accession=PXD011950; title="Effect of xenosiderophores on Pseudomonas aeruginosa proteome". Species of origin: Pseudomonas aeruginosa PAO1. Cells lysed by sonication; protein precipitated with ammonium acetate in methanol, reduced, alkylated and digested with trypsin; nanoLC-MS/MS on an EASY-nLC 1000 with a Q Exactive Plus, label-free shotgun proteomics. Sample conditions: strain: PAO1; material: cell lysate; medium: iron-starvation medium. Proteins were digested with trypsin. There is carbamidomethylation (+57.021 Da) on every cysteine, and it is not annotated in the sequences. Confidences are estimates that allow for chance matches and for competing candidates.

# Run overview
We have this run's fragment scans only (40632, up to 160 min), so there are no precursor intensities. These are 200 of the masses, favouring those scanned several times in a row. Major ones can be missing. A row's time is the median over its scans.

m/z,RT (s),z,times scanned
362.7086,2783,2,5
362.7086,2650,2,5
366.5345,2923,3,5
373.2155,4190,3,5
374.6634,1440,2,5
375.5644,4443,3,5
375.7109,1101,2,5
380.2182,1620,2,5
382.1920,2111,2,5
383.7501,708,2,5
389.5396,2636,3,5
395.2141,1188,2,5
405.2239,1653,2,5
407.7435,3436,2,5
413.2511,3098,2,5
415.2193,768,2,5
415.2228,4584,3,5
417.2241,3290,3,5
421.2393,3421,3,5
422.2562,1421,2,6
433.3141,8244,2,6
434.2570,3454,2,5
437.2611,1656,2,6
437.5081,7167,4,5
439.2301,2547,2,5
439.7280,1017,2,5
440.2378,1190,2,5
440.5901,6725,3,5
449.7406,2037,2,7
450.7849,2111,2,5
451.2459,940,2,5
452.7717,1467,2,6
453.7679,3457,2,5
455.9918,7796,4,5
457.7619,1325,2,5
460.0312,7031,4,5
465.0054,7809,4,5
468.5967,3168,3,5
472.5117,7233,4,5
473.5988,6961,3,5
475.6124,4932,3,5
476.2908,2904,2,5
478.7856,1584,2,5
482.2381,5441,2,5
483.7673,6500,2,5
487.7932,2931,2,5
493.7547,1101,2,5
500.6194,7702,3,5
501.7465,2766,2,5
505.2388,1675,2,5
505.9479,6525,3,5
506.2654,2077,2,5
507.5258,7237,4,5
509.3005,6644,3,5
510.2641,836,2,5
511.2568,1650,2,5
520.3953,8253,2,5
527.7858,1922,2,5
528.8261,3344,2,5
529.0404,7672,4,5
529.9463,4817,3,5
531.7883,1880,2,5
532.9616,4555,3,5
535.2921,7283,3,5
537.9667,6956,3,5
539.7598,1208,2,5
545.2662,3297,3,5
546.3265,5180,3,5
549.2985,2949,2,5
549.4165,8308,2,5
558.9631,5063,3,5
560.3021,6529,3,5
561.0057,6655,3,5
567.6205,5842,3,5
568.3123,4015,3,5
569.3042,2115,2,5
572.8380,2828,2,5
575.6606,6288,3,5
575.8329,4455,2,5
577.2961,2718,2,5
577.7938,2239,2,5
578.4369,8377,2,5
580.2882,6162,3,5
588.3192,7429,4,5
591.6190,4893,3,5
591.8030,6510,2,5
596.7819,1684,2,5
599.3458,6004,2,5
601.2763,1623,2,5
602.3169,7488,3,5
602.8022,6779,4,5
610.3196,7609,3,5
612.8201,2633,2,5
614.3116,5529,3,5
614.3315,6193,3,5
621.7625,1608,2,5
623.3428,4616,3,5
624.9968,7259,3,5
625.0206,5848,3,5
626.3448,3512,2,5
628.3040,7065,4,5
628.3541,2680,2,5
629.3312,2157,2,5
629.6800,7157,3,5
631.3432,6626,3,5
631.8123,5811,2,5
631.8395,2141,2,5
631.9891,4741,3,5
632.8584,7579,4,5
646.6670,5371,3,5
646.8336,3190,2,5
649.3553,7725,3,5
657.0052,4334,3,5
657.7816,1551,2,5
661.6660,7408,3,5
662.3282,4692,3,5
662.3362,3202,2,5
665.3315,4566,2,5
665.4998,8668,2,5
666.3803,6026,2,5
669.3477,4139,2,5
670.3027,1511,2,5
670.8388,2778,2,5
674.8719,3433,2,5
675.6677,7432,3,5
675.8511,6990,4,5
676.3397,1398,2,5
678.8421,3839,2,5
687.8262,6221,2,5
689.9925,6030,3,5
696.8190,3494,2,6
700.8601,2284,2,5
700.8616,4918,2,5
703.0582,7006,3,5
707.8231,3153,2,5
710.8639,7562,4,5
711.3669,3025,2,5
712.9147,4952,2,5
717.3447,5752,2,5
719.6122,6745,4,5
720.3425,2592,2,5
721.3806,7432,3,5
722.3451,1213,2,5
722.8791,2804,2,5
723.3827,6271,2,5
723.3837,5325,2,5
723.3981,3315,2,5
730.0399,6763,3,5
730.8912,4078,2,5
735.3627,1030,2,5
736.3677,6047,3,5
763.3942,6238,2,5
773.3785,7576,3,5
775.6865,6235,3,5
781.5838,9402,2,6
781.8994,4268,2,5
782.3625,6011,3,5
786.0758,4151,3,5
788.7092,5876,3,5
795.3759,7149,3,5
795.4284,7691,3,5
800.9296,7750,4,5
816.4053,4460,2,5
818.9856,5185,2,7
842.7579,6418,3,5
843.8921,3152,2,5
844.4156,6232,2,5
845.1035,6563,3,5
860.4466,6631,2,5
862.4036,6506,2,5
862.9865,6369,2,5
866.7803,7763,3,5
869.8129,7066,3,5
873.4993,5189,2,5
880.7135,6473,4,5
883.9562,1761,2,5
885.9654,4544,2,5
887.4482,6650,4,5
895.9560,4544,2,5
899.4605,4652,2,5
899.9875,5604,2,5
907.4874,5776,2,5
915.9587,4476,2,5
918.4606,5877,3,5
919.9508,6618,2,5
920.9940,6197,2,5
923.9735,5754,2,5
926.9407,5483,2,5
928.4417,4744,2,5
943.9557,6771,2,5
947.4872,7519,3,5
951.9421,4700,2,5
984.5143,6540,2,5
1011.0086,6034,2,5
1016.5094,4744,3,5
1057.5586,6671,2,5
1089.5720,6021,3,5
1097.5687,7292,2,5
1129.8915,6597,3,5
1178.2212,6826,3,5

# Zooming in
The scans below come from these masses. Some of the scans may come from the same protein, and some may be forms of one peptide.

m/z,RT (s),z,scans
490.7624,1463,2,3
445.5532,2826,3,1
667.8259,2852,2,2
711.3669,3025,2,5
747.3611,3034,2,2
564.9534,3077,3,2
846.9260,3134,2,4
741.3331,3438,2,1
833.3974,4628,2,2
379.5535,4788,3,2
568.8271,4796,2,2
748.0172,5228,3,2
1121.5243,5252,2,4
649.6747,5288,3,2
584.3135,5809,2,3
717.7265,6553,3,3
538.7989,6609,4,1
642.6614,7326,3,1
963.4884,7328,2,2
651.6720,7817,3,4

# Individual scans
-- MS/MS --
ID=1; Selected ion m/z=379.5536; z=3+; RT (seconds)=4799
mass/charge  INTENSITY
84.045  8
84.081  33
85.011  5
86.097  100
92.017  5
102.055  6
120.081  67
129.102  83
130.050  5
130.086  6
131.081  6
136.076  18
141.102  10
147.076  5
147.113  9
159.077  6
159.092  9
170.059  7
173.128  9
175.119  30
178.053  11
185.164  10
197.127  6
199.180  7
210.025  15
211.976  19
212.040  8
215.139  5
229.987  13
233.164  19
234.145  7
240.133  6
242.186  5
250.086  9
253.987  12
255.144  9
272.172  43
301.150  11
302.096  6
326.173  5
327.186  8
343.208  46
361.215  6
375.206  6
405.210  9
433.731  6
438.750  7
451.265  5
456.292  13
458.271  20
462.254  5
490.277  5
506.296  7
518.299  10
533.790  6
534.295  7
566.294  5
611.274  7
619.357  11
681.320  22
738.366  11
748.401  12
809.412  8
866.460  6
Sequence: FIKEYLAPR
Confidence: 99%
Fragment ions:
imm(E-18) 84.045
imm(K-17) 84.081
imm(L/I) 86.097
imm(E) 102.055
imm(F) 120.081
imm(Y) 136.076
y1 175.119
a2 233.164
int IK 242.186
y2-17 255.144
y2 272.172
y3 343.208
y7(2+) 438.750
y4 456.292
b4 518.299
int IKEY 534.295
y5 619.357
y6 748.401

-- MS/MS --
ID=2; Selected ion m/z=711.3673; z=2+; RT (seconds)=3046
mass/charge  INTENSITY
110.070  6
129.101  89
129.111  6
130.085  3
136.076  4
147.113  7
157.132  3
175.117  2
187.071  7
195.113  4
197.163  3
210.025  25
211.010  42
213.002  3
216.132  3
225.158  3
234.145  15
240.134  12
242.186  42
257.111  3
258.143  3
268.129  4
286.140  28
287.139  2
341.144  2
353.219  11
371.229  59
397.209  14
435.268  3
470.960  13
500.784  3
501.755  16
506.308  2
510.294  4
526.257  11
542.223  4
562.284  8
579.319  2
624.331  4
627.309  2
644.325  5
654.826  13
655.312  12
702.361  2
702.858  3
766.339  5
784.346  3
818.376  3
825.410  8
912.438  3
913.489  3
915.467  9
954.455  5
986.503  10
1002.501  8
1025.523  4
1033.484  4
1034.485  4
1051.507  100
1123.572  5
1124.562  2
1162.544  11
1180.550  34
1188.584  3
Sequence: LKEPENSNIYSK
Confidence: 99%
Fragment ions:
y1-18 129.101
y1-17 130.085
imm(Y) 136.076
y1 147.113
y2-18 216.132
b2-17 225.158
y2 234.145
int KE-18 240.134
b2 242.186
int KE 258.143
int PEN 341.144
b3-18 353.219
b3 371.229
y3 397.209
y4 510.294
y9(2+) 526.257
int PENSN 542.223
b5-18 579.319
y5 624.331
y11(2+) 654.826
p-18(2+) 702.361
p-17(2+) 702.858
y7 825.410
b8 912.438
y8 954.455
b9 1025.523
y9-17 1034.485
y9 1051.507
y10-18 1162.544
y10 1180.550
b10 1188.584

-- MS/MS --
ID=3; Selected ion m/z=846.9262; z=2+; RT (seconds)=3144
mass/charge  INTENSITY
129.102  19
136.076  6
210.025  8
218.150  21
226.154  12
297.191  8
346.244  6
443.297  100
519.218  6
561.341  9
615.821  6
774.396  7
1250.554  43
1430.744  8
Sequence: VYDGENLKDTDPKAK
Confidence: 90%
Fragment ions:
y1-18 129.102
imm(Y) 136.076
y2 218.150
int PK 226.154
int PKA 297.191
y3 346.244
y4 443.297
y7 774.396
b11 1250.554

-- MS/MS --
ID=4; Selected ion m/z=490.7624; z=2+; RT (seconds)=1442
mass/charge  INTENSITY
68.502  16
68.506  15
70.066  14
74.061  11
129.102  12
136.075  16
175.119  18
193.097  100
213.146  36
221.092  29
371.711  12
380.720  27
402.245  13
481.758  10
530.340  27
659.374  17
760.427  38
Sequence: GYTEKQVR
Confidence: 99%
Fragment ions:
imm(T) 74.061
imm(Y) 136.075
y1 175.119
a2 193.097
b2 221.092
y6-18(2+) 371.711
y6(2+) 380.720
y3 402.245
p-18(2+) 481.758
y4 530.340
y5 659.374
y6 760.427

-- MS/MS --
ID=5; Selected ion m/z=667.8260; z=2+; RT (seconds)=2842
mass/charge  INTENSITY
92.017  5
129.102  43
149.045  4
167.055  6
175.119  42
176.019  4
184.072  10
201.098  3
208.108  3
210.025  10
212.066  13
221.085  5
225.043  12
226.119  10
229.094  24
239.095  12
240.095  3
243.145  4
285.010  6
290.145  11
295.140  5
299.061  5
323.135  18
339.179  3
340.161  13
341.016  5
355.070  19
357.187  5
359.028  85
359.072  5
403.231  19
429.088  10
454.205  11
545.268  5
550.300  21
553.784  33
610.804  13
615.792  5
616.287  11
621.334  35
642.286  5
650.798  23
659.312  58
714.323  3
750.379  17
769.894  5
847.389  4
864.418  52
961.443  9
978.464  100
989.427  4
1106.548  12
Sequence: NNKNNEAFIDR
Confidence: 99%
Fragment ions:
y1 175.119
a2 201.098
b2-17 212.066
b2 229.094
int NK 243.145
y2 290.145
b3-18 339.179
b3-17 340.161
b3 357.187
y3 403.231
b4-17 454.205
y9-17(2+) 545.268
y4 550.300
y9(2+) 553.784
y10(2+) 610.804
y5 621.334
p-17(2+) 659.312
b6 714.323
y6 750.379
y7-17 847.389
y7 864.418
y8-17 961.443
y8 978.464
y9 1106.548

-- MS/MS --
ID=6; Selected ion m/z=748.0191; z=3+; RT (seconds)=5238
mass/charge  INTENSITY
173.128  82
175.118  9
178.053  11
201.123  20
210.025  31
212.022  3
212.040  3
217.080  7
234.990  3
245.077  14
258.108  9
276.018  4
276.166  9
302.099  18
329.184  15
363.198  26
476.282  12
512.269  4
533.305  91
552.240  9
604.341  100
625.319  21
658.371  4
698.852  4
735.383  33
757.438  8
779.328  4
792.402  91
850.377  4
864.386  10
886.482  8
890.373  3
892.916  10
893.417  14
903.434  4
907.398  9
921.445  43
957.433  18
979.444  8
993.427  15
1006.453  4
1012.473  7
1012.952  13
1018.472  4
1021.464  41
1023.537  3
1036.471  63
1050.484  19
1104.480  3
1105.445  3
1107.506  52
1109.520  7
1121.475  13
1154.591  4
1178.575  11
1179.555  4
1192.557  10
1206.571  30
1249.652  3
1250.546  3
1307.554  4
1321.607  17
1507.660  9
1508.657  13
Sequence: SIQEYRDSAGVDEGMAGLSTR
Confidence: 99%
Fragment ions:
a2 173.128
y1 175.118
b2 201.123
int DE-28 217.080
int DE 245.077
int QE 258.108
y2 276.166
int DEG 302.099
b3 329.184
y3 363.198
y4 476.282
y5 533.305
y6 604.341
y7 735.383
y8 792.402
y17(2+) 892.916
y17(2+) M+1 893.417
y9-18 903.434
y9 921.445
y18(2+) 957.433
b8 979.444
y19-17(2+) 1012.952
y10-18 1018.472
y19(2+) 1021.464
y10 1036.471
b9 1050.484
b10 1107.506
a11 1178.575
y12 1192.557
b11 1206.571
b12 1321.607
b14 1507.660
b14 M+1 1508.657

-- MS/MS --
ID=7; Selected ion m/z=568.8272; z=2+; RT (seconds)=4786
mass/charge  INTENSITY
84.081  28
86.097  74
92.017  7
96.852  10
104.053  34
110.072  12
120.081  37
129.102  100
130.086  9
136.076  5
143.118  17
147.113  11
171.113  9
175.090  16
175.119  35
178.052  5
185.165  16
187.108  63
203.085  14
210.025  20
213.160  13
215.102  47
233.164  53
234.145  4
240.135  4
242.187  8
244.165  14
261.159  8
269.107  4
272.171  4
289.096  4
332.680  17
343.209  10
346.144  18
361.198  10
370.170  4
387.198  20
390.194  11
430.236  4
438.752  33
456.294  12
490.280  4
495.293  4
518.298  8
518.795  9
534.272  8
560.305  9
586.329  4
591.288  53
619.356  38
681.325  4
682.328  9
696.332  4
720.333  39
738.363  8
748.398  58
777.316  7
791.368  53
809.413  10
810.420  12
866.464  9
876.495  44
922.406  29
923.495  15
The same neutral mass as scan 1, at another charge and at about the same time. The peaks in common include scan 1's b4, y1, y2, y3, y4, y5, y6 and y7(2+).
Sequence: FIKEYLAPR
Confidence: 99%
Fragment ions:
imm(K-17) 84.081
imm(L/I) 86.097
imm(F) 120.081
imm(Y) 136.076
y1 175.119
a2 233.164
b2 261.159
y2 272.171
y3 343.209
y7-17(2+) 430.236
y7(2+) 438.752
y4 456.294
y8(2+) 495.293
b4 518.298
y5 619.356
y6 748.398
y7 876.495
Another precursor seems to contribute: DVMAEGFPDR [z=2] - b2 215.102, b3 346.144, y3 387.198, y5 591.288, y6 720.333, y7 791.368, y8 922.406

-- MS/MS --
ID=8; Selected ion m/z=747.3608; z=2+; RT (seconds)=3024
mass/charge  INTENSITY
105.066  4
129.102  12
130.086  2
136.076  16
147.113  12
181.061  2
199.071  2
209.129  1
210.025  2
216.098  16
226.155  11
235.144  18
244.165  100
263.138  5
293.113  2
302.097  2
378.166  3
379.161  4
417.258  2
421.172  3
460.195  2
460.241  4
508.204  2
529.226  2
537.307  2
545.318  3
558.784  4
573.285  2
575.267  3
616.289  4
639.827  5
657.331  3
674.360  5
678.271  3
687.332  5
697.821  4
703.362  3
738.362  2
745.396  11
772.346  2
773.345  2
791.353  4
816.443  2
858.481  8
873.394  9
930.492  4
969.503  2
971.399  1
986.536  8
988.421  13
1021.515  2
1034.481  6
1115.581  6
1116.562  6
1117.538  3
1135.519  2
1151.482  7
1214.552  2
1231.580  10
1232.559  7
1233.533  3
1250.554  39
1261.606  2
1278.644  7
Relative to scan 3, this peptide measures about 199.13 Da lighter. Shared peaks include scan 3's b11. Moved by the same mass: that scan's y3 to 147.113 (y1 here), y4 to 244.165 (y2 here), y7 to 575.267 (y5 here).
Sequence: VYDGENLKDTDPK
Confidence: 99%
Fragment ions:
y1-18 129.102
y1-17 130.086
imm(Y) 136.076
y1 147.113
y2-18 226.155
a2 235.144
y2 244.165
b2 263.138
int DGE 302.097
b3 378.166
y4 460.241
y10(2+) 558.784
y5 575.267
y11(2+) 616.289
b6 678.271
y12(2+) 697.821
y6 703.362
p-18(2+) 738.362
b7-18 773.345
b7 791.353
y7 816.443
y8 930.492
b9 1034.481
y10 1116.562
b10 1135.519
y11-17 1214.552
y11 1231.580
b11-18 1232.559
b11-17 1233.533
b11 1250.554
Another precursor seems to contribute: SQYEQLAEQNRK [z=2] - b2 216.098, b3 379.161, y3 417.258, b4 508.204, y4 545.318, y5 674.360, y6 745.396, y7 858.481, y8 986.536, y9 1115.581, y10 1278.644

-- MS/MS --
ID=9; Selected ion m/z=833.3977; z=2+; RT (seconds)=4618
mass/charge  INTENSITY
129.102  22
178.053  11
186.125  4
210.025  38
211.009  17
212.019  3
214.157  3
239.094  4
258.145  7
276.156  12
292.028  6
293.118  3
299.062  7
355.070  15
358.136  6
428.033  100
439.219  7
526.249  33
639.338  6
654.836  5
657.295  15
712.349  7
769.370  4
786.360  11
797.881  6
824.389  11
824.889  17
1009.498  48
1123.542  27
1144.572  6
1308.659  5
Sequence: AGNN(+0.98)GKNPSWLSYEK
Confidence: 99%
Fragment ions:
y1-18 129.102
int GK 186.125
y2-18 258.145
y2 276.156
b4 358.136
y3 439.219
y4 526.249
y5 639.338
y11(2+) 654.836
b7 657.295
y12(2+) 712.349
y13(2+) 769.370
y14(2+) 797.881
p-18(2+) 824.389
p-17(2+) 824.889
y8 1009.498
y9 1123.542
y11 1308.659

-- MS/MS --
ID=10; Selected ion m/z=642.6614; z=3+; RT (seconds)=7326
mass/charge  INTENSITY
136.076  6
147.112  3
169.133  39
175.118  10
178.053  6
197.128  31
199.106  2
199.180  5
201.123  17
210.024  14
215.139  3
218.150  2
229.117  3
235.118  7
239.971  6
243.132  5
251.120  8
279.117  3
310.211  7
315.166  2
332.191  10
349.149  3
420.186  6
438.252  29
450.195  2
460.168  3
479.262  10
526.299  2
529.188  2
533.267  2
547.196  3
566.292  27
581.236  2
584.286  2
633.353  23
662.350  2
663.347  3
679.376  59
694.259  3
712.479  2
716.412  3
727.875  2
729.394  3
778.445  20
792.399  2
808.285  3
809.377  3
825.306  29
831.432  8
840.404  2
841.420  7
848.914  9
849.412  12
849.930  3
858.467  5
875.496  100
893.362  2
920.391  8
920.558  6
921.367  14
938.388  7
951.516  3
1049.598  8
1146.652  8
Sequence: MFSNTEDLLPVISFNAK
Confidence: 99%
Fragment ions:
y1 147.112
int PV-28 169.133
int PV 197.128
y2-17 201.123
y2 218.150
int DL 229.117
a2 251.120
b2 279.117
int LPV 310.211
y3-17 315.166
y3 332.191
int FSN 349.149
int SFNA 420.186
y8(2+) 438.252
int FSNT 450.195
int NTED 460.168
y4 479.262
y5 566.292
b5 581.236
y6-17 662.350
y6 679.376
y7 778.445
b7-17 808.285
b7 825.306
y8-17 858.467
y8 875.496
b8-17 921.367
b8 938.388

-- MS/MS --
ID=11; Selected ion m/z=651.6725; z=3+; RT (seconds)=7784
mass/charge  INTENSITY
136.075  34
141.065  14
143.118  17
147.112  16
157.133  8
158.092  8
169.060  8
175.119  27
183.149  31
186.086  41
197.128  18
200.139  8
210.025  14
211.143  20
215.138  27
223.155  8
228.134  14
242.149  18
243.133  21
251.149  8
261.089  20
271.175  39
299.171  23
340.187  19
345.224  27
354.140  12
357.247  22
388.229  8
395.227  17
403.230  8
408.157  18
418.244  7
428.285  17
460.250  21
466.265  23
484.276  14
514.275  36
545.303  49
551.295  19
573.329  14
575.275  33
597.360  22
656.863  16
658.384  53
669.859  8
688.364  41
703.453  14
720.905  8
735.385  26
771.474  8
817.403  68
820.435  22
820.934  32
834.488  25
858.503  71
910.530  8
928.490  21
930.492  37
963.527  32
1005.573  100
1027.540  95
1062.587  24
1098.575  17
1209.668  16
Sequence: ANQGLMEFVEMFKAPIK
Confidence: 99%
Fragment ions:
y1 147.112
a2 158.092
b2-17 169.060
b2 186.086
b4-17 354.140
y3 357.247
y4 428.285
y11(2+) 669.859
y6 703.453
y12(2+) 735.385
y14(2+) 820.435
y14(2+) M+1 820.934
y7 834.488
y8 963.527
y9 1062.587
y10 1209.668

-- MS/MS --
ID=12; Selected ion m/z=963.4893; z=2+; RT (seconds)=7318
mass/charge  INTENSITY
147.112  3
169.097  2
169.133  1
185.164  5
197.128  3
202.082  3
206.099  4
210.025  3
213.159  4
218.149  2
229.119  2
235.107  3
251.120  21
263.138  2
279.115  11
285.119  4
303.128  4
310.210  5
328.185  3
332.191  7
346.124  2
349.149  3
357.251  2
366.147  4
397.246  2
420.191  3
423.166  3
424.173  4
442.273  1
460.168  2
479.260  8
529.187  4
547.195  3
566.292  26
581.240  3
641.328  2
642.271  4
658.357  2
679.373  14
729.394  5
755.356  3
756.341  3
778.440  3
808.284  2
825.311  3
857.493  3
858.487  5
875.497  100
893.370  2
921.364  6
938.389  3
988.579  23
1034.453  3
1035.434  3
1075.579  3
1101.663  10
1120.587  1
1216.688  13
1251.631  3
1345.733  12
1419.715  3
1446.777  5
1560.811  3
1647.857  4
The same neutral mass as scan 10, at another charge and at about the same time. Shared peaks include scan 10's y1, y2, y3, y4, y5, y6, y7 and y8.
Sequence: MFSNTEDLLPVISFNAK
Confidence: 99%
Fragment ions:
y1 147.112
int PV-28 169.133
int VI-28 185.164
int PV 197.128
int SN 202.082
int VI 213.159
y2 218.149
int DL 229.119
int FS 235.107
a2 251.120
b2 279.115
int SNT-18 285.119
int SNT 303.128
int LPV 310.210
y3 332.191
int TED 346.124
int FSN 349.149
b3 366.147
int PVIS 397.246
int NTED 460.168
y4 479.260
y5 566.292
b5 581.240
int PVISFN 658.357
y6 679.373
y7 778.440
b7-17 808.284
b7 825.311
y8-18 857.493
y8 875.497
b8-17 921.364
b8 938.389
y9 988.579
b9-17 1034.453
y10 1101.663
y11 1216.688
y12 1345.733
y13 1446.777
y14 1560.811
y15 1647.857

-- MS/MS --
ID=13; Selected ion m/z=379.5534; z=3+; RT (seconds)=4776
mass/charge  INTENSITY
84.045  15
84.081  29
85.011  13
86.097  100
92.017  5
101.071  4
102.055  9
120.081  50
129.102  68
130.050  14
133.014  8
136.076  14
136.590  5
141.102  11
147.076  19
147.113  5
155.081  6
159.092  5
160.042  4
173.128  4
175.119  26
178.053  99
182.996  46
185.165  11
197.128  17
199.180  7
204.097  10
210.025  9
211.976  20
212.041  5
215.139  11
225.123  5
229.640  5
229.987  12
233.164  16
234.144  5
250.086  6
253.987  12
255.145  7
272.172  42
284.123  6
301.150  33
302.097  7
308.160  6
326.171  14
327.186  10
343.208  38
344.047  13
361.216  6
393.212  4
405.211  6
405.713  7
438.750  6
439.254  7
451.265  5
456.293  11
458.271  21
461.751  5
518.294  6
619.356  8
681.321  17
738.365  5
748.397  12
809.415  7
Same precursor as scan 1 and at about the same time. Shared peaks include scan 1's b4, y1, y2, y3, y4, y5, y6 and y7(2+).
Sequence: FIKEYLAPR
Confidence: 99%
Fragment ions:
imm(E-18) 84.045
imm(K-17) 84.081
imm(L/I) 86.097
imm(E) 102.055
imm(F) 120.081
imm(Y) 136.076
y2(2+) 136.590
y1 175.119
a2 233.164
y2-17 255.145
y2 272.172
y3 343.208
y7(2+) 438.750
y4 456.293
b4 518.294
y5 619.356
y6 748.397

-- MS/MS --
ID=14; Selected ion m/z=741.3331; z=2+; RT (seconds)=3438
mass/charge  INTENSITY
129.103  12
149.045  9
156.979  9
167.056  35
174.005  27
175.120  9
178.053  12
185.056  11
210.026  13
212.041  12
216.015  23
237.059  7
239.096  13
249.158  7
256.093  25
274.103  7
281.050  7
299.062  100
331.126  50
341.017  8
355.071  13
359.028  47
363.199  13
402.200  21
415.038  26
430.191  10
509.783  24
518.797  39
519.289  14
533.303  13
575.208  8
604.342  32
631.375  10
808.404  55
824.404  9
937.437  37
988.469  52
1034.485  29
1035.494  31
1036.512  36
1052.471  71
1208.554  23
Compared with scan 6, the neutral mass is about 760.38 Da lighter. Shared peaks include that scan's y1, y3, y5 and y6.
Sequence: DSAGVDEGM(+15.99)AGLSTR
Confidence: 99%
Fragment ions:
y1 175.120
b2-18 185.056
b3-18 256.093
b3 274.103
b4 331.126
y3 363.199
a5 402.200
b5 430.191
y5 533.303
y6 604.342
y8 808.404
y9 937.437
y10-64 988.469
y10 1052.471
y12 1208.554

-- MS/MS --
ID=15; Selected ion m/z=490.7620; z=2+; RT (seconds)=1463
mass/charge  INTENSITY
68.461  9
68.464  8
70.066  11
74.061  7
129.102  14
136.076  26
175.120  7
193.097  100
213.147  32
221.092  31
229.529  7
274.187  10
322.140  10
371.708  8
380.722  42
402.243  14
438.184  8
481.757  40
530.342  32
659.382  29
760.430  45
Same precursor as scan 4 and at about the same time. Shared peaks include that scan's b2, y1, y3, y4, y5, y6 and y6(2+).
Sequence: GYTEKQVR
Confidence: 99%
Fragment ions:
imm(T) 74.061
imm(Y) 136.076
y1 175.120
a2 193.097
b2 221.092
y2 274.187
b3 322.140
y6-18(2+) 371.708
y6(2+) 380.722
y3 402.243
p-18(2+) 481.757
y4 530.342
y5 659.382
y6 760.430

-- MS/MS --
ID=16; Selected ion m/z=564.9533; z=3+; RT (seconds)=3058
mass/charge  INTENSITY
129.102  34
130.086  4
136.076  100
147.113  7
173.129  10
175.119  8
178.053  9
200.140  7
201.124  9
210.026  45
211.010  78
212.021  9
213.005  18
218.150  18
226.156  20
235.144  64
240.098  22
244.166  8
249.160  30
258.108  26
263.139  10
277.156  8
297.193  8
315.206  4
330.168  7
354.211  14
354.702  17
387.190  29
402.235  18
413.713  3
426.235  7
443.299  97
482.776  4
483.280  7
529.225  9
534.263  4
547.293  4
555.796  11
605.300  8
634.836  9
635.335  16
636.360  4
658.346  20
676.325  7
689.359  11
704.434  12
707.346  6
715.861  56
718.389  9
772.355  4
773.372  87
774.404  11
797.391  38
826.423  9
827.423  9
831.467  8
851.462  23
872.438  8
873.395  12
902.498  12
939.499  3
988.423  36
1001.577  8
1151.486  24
Same neutral mass as scan 3, at another charge. The peaks in common include scan 3's y2, y4 and y7.
Sequence: VYDGENLKDTDPKAK
Confidence: 99%
Fragment ions:
y1-18 129.102
y1-17 130.086
imm(Y) 136.076
y1 147.113
y2-18 200.140
y2-17 201.124
y2 218.150
a2 235.144
b2 263.139
int PKA 297.193
y4 443.299
y12(2+) 658.346
y13-17(2+) 707.346
y13(2+) 715.861
y7 774.404
y14(2+) 797.391
y8 902.498

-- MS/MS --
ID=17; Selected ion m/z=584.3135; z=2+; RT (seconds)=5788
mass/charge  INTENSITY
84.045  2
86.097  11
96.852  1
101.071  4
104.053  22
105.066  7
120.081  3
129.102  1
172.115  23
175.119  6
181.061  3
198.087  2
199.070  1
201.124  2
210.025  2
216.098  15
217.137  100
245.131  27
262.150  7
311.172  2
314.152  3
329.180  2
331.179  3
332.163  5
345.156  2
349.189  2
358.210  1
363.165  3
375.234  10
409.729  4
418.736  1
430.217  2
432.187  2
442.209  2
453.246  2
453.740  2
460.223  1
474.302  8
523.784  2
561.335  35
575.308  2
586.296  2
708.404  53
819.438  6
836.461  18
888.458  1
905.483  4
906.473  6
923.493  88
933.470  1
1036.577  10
Sequence: MLSQFSVLSR
Confidence: 99%
Fragment ions:
imm(Q-17) 84.045
imm(L/I) 86.097
imm(Q) 101.071
imm(M) 104.053
imm(F) 120.081
y1 175.119
int SQ-18 198.087
int LS 201.124
int SQ 216.098
a2 217.137
b2 245.131
y2 262.150
int LSQ-18 311.172
b3-18 314.152
int LSQ 329.180
b3 332.163
int SQF-18 345.156
y3-17 358.210
int SQF 363.165
y3 375.234
y7-18(2+) 409.729
y7(2+) 418.736
b4-18 442.209
y8-18(2+) 453.246
y8-17(2+) 453.740
b4 460.223
y4 474.302
y5 561.335
p-18(2+) 575.308
y6 708.404
y7-17 819.438
y7 836.461
b8-18 888.458
y8-18 905.483
b8 906.473
y8 923.493
y9 1036.577

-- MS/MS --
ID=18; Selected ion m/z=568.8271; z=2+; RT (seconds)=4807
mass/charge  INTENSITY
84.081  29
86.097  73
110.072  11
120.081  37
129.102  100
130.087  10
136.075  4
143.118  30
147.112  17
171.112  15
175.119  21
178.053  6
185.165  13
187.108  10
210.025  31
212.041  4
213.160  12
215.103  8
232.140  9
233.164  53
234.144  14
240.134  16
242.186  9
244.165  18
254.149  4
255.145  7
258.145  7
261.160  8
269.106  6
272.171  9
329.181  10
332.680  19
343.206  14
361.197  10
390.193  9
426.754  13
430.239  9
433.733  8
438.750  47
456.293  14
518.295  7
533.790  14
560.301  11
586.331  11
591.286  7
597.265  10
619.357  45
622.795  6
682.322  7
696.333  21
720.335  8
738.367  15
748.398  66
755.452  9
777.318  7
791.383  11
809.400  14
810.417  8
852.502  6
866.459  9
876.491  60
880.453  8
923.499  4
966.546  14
The same precursor as scan 7 and at about the same time. Recurring here: scan 7's y1, y2, y3, y4, y5, y6, y7 and y7(2+).
Sequence: FIKEYLAPR
Confidence: 99%
Fragment ions:
imm(K-17) 84.081
imm(L/I) 86.097
imm(F) 120.081
imm(Y) 136.075
y1 175.119
a2 233.164
int KE-18 240.134
int IK 242.186
y2-17 255.145
int KE 258.145
b2 261.160
y2 272.171
y3 343.206
y7-17(2+) 430.239
y7(2+) 438.750
y4 456.293
b4 518.295
y5 619.357
y6 748.398
y7 876.491

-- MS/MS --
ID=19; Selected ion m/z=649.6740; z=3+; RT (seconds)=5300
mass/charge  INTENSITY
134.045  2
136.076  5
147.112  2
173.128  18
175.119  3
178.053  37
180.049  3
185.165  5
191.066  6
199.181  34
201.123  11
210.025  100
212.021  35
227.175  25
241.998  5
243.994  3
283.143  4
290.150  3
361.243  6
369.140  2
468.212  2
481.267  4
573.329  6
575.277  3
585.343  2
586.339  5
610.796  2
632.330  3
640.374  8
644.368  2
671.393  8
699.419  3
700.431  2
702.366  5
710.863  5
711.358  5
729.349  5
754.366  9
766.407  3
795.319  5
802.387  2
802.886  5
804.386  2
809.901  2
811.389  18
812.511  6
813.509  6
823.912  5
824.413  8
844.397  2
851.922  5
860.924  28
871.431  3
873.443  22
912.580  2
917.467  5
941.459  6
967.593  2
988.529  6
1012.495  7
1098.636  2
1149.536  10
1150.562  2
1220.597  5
Sequence: LLVNSSLAHAHCAPDTLK
Confidence: 99%
Fragment ions:
y1 147.112
a2 199.181
b2 227.175
y3 361.243
y5 573.329
y10(2+) 575.277
y11(2+) 610.796
y6 644.368
y13(2+) 710.863
y13(2+) M+1 711.358
y14(2+) 754.366
y15-18(2+) 802.387
y15-17(2+) 802.886
y7 804.386
y15(2+) 811.389
y16-18(2+) 851.922
y16(2+) 860.924
y17(2+) 917.467
y8 941.459
y9 1012.495
y10 1149.536
y11 1220.597

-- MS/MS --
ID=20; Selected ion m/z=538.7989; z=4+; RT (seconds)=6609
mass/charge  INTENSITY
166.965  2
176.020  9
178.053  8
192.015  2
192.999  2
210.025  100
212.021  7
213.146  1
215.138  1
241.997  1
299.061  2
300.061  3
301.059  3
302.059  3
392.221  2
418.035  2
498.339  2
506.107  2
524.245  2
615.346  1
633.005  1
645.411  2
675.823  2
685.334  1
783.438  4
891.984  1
Sequence: AALNEELEKIEKPAGISNPK with an M+1 precursor
Confidence: 60%
Other contenders: none of these - 40%
Fragment ions:
y8(2+) 392.221
y6 615.346
y8 783.438

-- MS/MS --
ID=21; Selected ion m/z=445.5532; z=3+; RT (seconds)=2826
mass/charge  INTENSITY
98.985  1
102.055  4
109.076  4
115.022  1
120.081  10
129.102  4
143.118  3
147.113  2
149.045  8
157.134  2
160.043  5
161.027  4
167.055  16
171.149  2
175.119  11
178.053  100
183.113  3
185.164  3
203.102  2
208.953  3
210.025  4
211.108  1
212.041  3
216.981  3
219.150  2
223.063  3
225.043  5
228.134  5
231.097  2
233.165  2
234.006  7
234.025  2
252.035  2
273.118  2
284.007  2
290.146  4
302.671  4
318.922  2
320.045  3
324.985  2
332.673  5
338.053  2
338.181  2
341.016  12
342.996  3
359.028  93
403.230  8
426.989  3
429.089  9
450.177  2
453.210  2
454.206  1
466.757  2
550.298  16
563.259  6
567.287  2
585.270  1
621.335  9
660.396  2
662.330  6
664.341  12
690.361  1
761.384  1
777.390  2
The same neutral mass as scan 5, at another charge and at about the same time. The peaks in common include scan 5's y1, y2, y3, y4 and y5.
Sequence: NNKNNEAFIDR
Confidence: 90%
Fragment ions:
imm(E) 102.055
imm(F) 120.081
y1 175.119
y2-17 273.118
y2 290.146
y3 403.230
b4-17 454.206
y4 550.298
b5 585.270
y5 621.335

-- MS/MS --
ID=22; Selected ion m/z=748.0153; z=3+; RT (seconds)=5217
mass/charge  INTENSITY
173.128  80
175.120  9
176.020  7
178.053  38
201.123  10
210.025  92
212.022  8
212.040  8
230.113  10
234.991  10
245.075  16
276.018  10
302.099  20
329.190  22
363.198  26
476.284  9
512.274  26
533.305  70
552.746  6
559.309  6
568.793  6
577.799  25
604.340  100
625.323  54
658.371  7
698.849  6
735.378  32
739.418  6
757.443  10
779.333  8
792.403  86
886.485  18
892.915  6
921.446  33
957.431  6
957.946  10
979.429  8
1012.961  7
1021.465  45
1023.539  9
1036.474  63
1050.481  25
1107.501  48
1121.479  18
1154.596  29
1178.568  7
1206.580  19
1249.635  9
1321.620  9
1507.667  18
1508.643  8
Same precursor as scan 6 and at about the same time. Shared peaks include that scan's y6, y7, y8, y9, y10, y17(2+), y18(2+) and y19(2+).
Sequence: SIQEYRDSAGVDEGMAGLSTR
Confidence: 99%
Fragment ions:
a2 173.128
y1 175.120
b2 201.123
int DE 245.075
int DEG 302.099
y3 363.198
y4 476.284
y5 533.305
y6 604.340
y7 735.378
y8 792.403
y17(2+) 892.915
y9 921.446
y18(2+) 957.431
y19-17(2+) 1012.961
y19(2+) 1021.465
y10 1036.474
b9 1050.481
b10 1107.501
b11 1206.580
b14 1507.667

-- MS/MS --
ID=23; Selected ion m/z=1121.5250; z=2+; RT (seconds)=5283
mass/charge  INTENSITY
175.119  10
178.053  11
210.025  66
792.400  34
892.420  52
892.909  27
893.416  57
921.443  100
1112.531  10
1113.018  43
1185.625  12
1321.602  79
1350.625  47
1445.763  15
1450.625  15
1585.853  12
The same neutral mass as scan 6, in a different charge state. Recurring here: scan 6's b12, y1, y8, y9 and y17(2+).
Sequence: SIQEYRDSAGVDEGMAGLSTR
Confidence: 90%
Fragment ions:
y1 175.119
y8 792.400
b7 892.420
y17(2+) 892.909
y17(2+) M+1 893.416
y9 921.443
p-18(2+) 1112.531
p-17(2+) 1113.018
b12 1321.602
y14 1350.625
b13 1450.625

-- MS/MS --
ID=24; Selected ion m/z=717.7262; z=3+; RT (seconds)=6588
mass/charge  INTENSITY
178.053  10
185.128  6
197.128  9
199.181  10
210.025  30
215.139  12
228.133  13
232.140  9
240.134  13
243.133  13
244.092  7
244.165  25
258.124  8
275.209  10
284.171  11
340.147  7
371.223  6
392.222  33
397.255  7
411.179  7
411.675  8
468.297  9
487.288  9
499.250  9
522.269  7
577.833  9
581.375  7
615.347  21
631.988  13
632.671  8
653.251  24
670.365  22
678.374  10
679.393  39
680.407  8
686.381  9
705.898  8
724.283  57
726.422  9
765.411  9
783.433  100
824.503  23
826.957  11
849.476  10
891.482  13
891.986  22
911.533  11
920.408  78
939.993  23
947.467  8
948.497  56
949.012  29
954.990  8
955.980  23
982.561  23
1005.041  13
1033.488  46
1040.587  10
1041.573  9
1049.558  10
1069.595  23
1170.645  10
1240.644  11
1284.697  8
Sequence: AALNEELEKIEKPAGISNPK
Confidence: 99%
Fragment ions:
y2 244.165
y8(2+) 392.222
b5 499.250
y6 615.347
y17(3+) 632.671
y18(3+) 670.365
y7 686.381
y13(2+) 705.898
y8-18 765.411
y8 783.433
y15(2+) 826.957
y16(2+) 891.482
y16(2+) M+1 891.986
y9 911.533
y17-17(2+) 939.993
y17(2+) 948.497
y18(2+) 1005.041
y10 1040.587
b11 1240.644

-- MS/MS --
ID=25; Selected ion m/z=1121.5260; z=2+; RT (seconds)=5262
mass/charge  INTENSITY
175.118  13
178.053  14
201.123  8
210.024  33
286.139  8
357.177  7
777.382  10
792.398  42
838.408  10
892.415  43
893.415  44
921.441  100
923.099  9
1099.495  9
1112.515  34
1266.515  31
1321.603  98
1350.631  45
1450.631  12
Same neutral mass as scan 6, in a different charge state and at about the same time. Shared peaks include that scan's b2, b12, y1, y8 and y9.
Sequence: SIQEYRDSAGVDEGMAGLSTR
Confidence: 90%
Fragment ions:
y1 175.118
b2 201.123
b6 777.382
y8 792.398
b7 892.415
b7 M+1 893.415
y9 921.441
p-18(2+) 1112.515
b12 1321.603
y14 1350.631
b13 1450.631

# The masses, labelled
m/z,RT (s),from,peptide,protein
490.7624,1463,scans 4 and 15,GYTEKQVR,PrkA AAA domain-containing protein (Q9I5U9)
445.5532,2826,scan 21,NNKNNEAFIDR,PrkA AAA domain-containing protein (Q9I5U9)
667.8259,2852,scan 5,NNKNNEAFIDR,PrkA AAA domain-containing protein (Q9I5U9)
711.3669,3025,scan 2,LKEPENSNIYSK,PrkA AAA domain-containing protein (Q9I5U9)
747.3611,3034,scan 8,VYDGENLKDTDPK,PrkA AAA domain-containing protein (Q9I5U9)
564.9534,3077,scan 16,VYDGENLKDTDPKAK,PrkA AAA domain-containing protein (Q9I5U9)
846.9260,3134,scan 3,VYDGENLKDTDPKAK,PrkA AAA domain-containing protein (Q9I5U9)
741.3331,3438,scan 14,DSAGVDEGM(+15.99)AGLSTR,PrkA AAA domain-containing protein (Q9I5U9)
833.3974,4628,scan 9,AGNN(+0.98)GKNPSWLSYEK,PrkA AAA domain-containing protein (Q9I5U9)
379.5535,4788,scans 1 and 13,FIKEYLAPR,PrkA AAA domain-containing protein (Q9I5U9)
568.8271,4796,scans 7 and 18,FIKEYLAPR,PrkA AAA domain-containing protein (Q9I5U9)
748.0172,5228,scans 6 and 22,SIQEYRDSAGVDEGMAGLSTR,PrkA AAA domain-containing protein (Q9I5U9)
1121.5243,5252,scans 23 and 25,SIQEYRDSAGVDEGMAGLSTR,PrkA AAA domain-containing protein (Q9I5U9)
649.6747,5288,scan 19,LLVNSSLAHAHCAPDTLK,PrkA AAA domain-containing protein (Q9I5U9)
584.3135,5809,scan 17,MLSQFSVLSR,PrkA AAA domain-containing protein (Q9I5U9)
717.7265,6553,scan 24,AALNEELEKIEKPAGISNPK,PrkA AAA domain-containing protein (Q9I5U9)
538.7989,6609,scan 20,AALNEELEKIEKPAGISNPK with an M+1 precursor (uncertain),"PrkA AAA domain-containing protein (Q9I5U9), if the peptide is right"
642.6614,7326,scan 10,MFSNTEDLLPVISFNAK,PrkA AAA domain-containing protein (Q9I5U9)
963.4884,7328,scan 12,MFSNTEDLLPVISFNAK,PrkA AAA domain-containing protein (Q9I5U9)
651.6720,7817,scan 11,ANQGLMEFVEMFKAPIK,PrkA AAA domain-containing protein (Q9I5U9)

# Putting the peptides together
- Scans 1, 2, 3, 4, 5, 6, 7, 8, 9, 10, 11, 12, 13, 14, 15, 16, 17, 18, 19, 21, 22, 23, 24 and 25: 14 peptides of PrkA AAA domain-containing protein (PA0588, Q9I5U9). These scans cover residues 250-266, 309-319, 341-380, 383-418, 466-474, 527-546, 561-575, 584-600 and 620-627 of its 640 residues. Scan 20 may belong here too.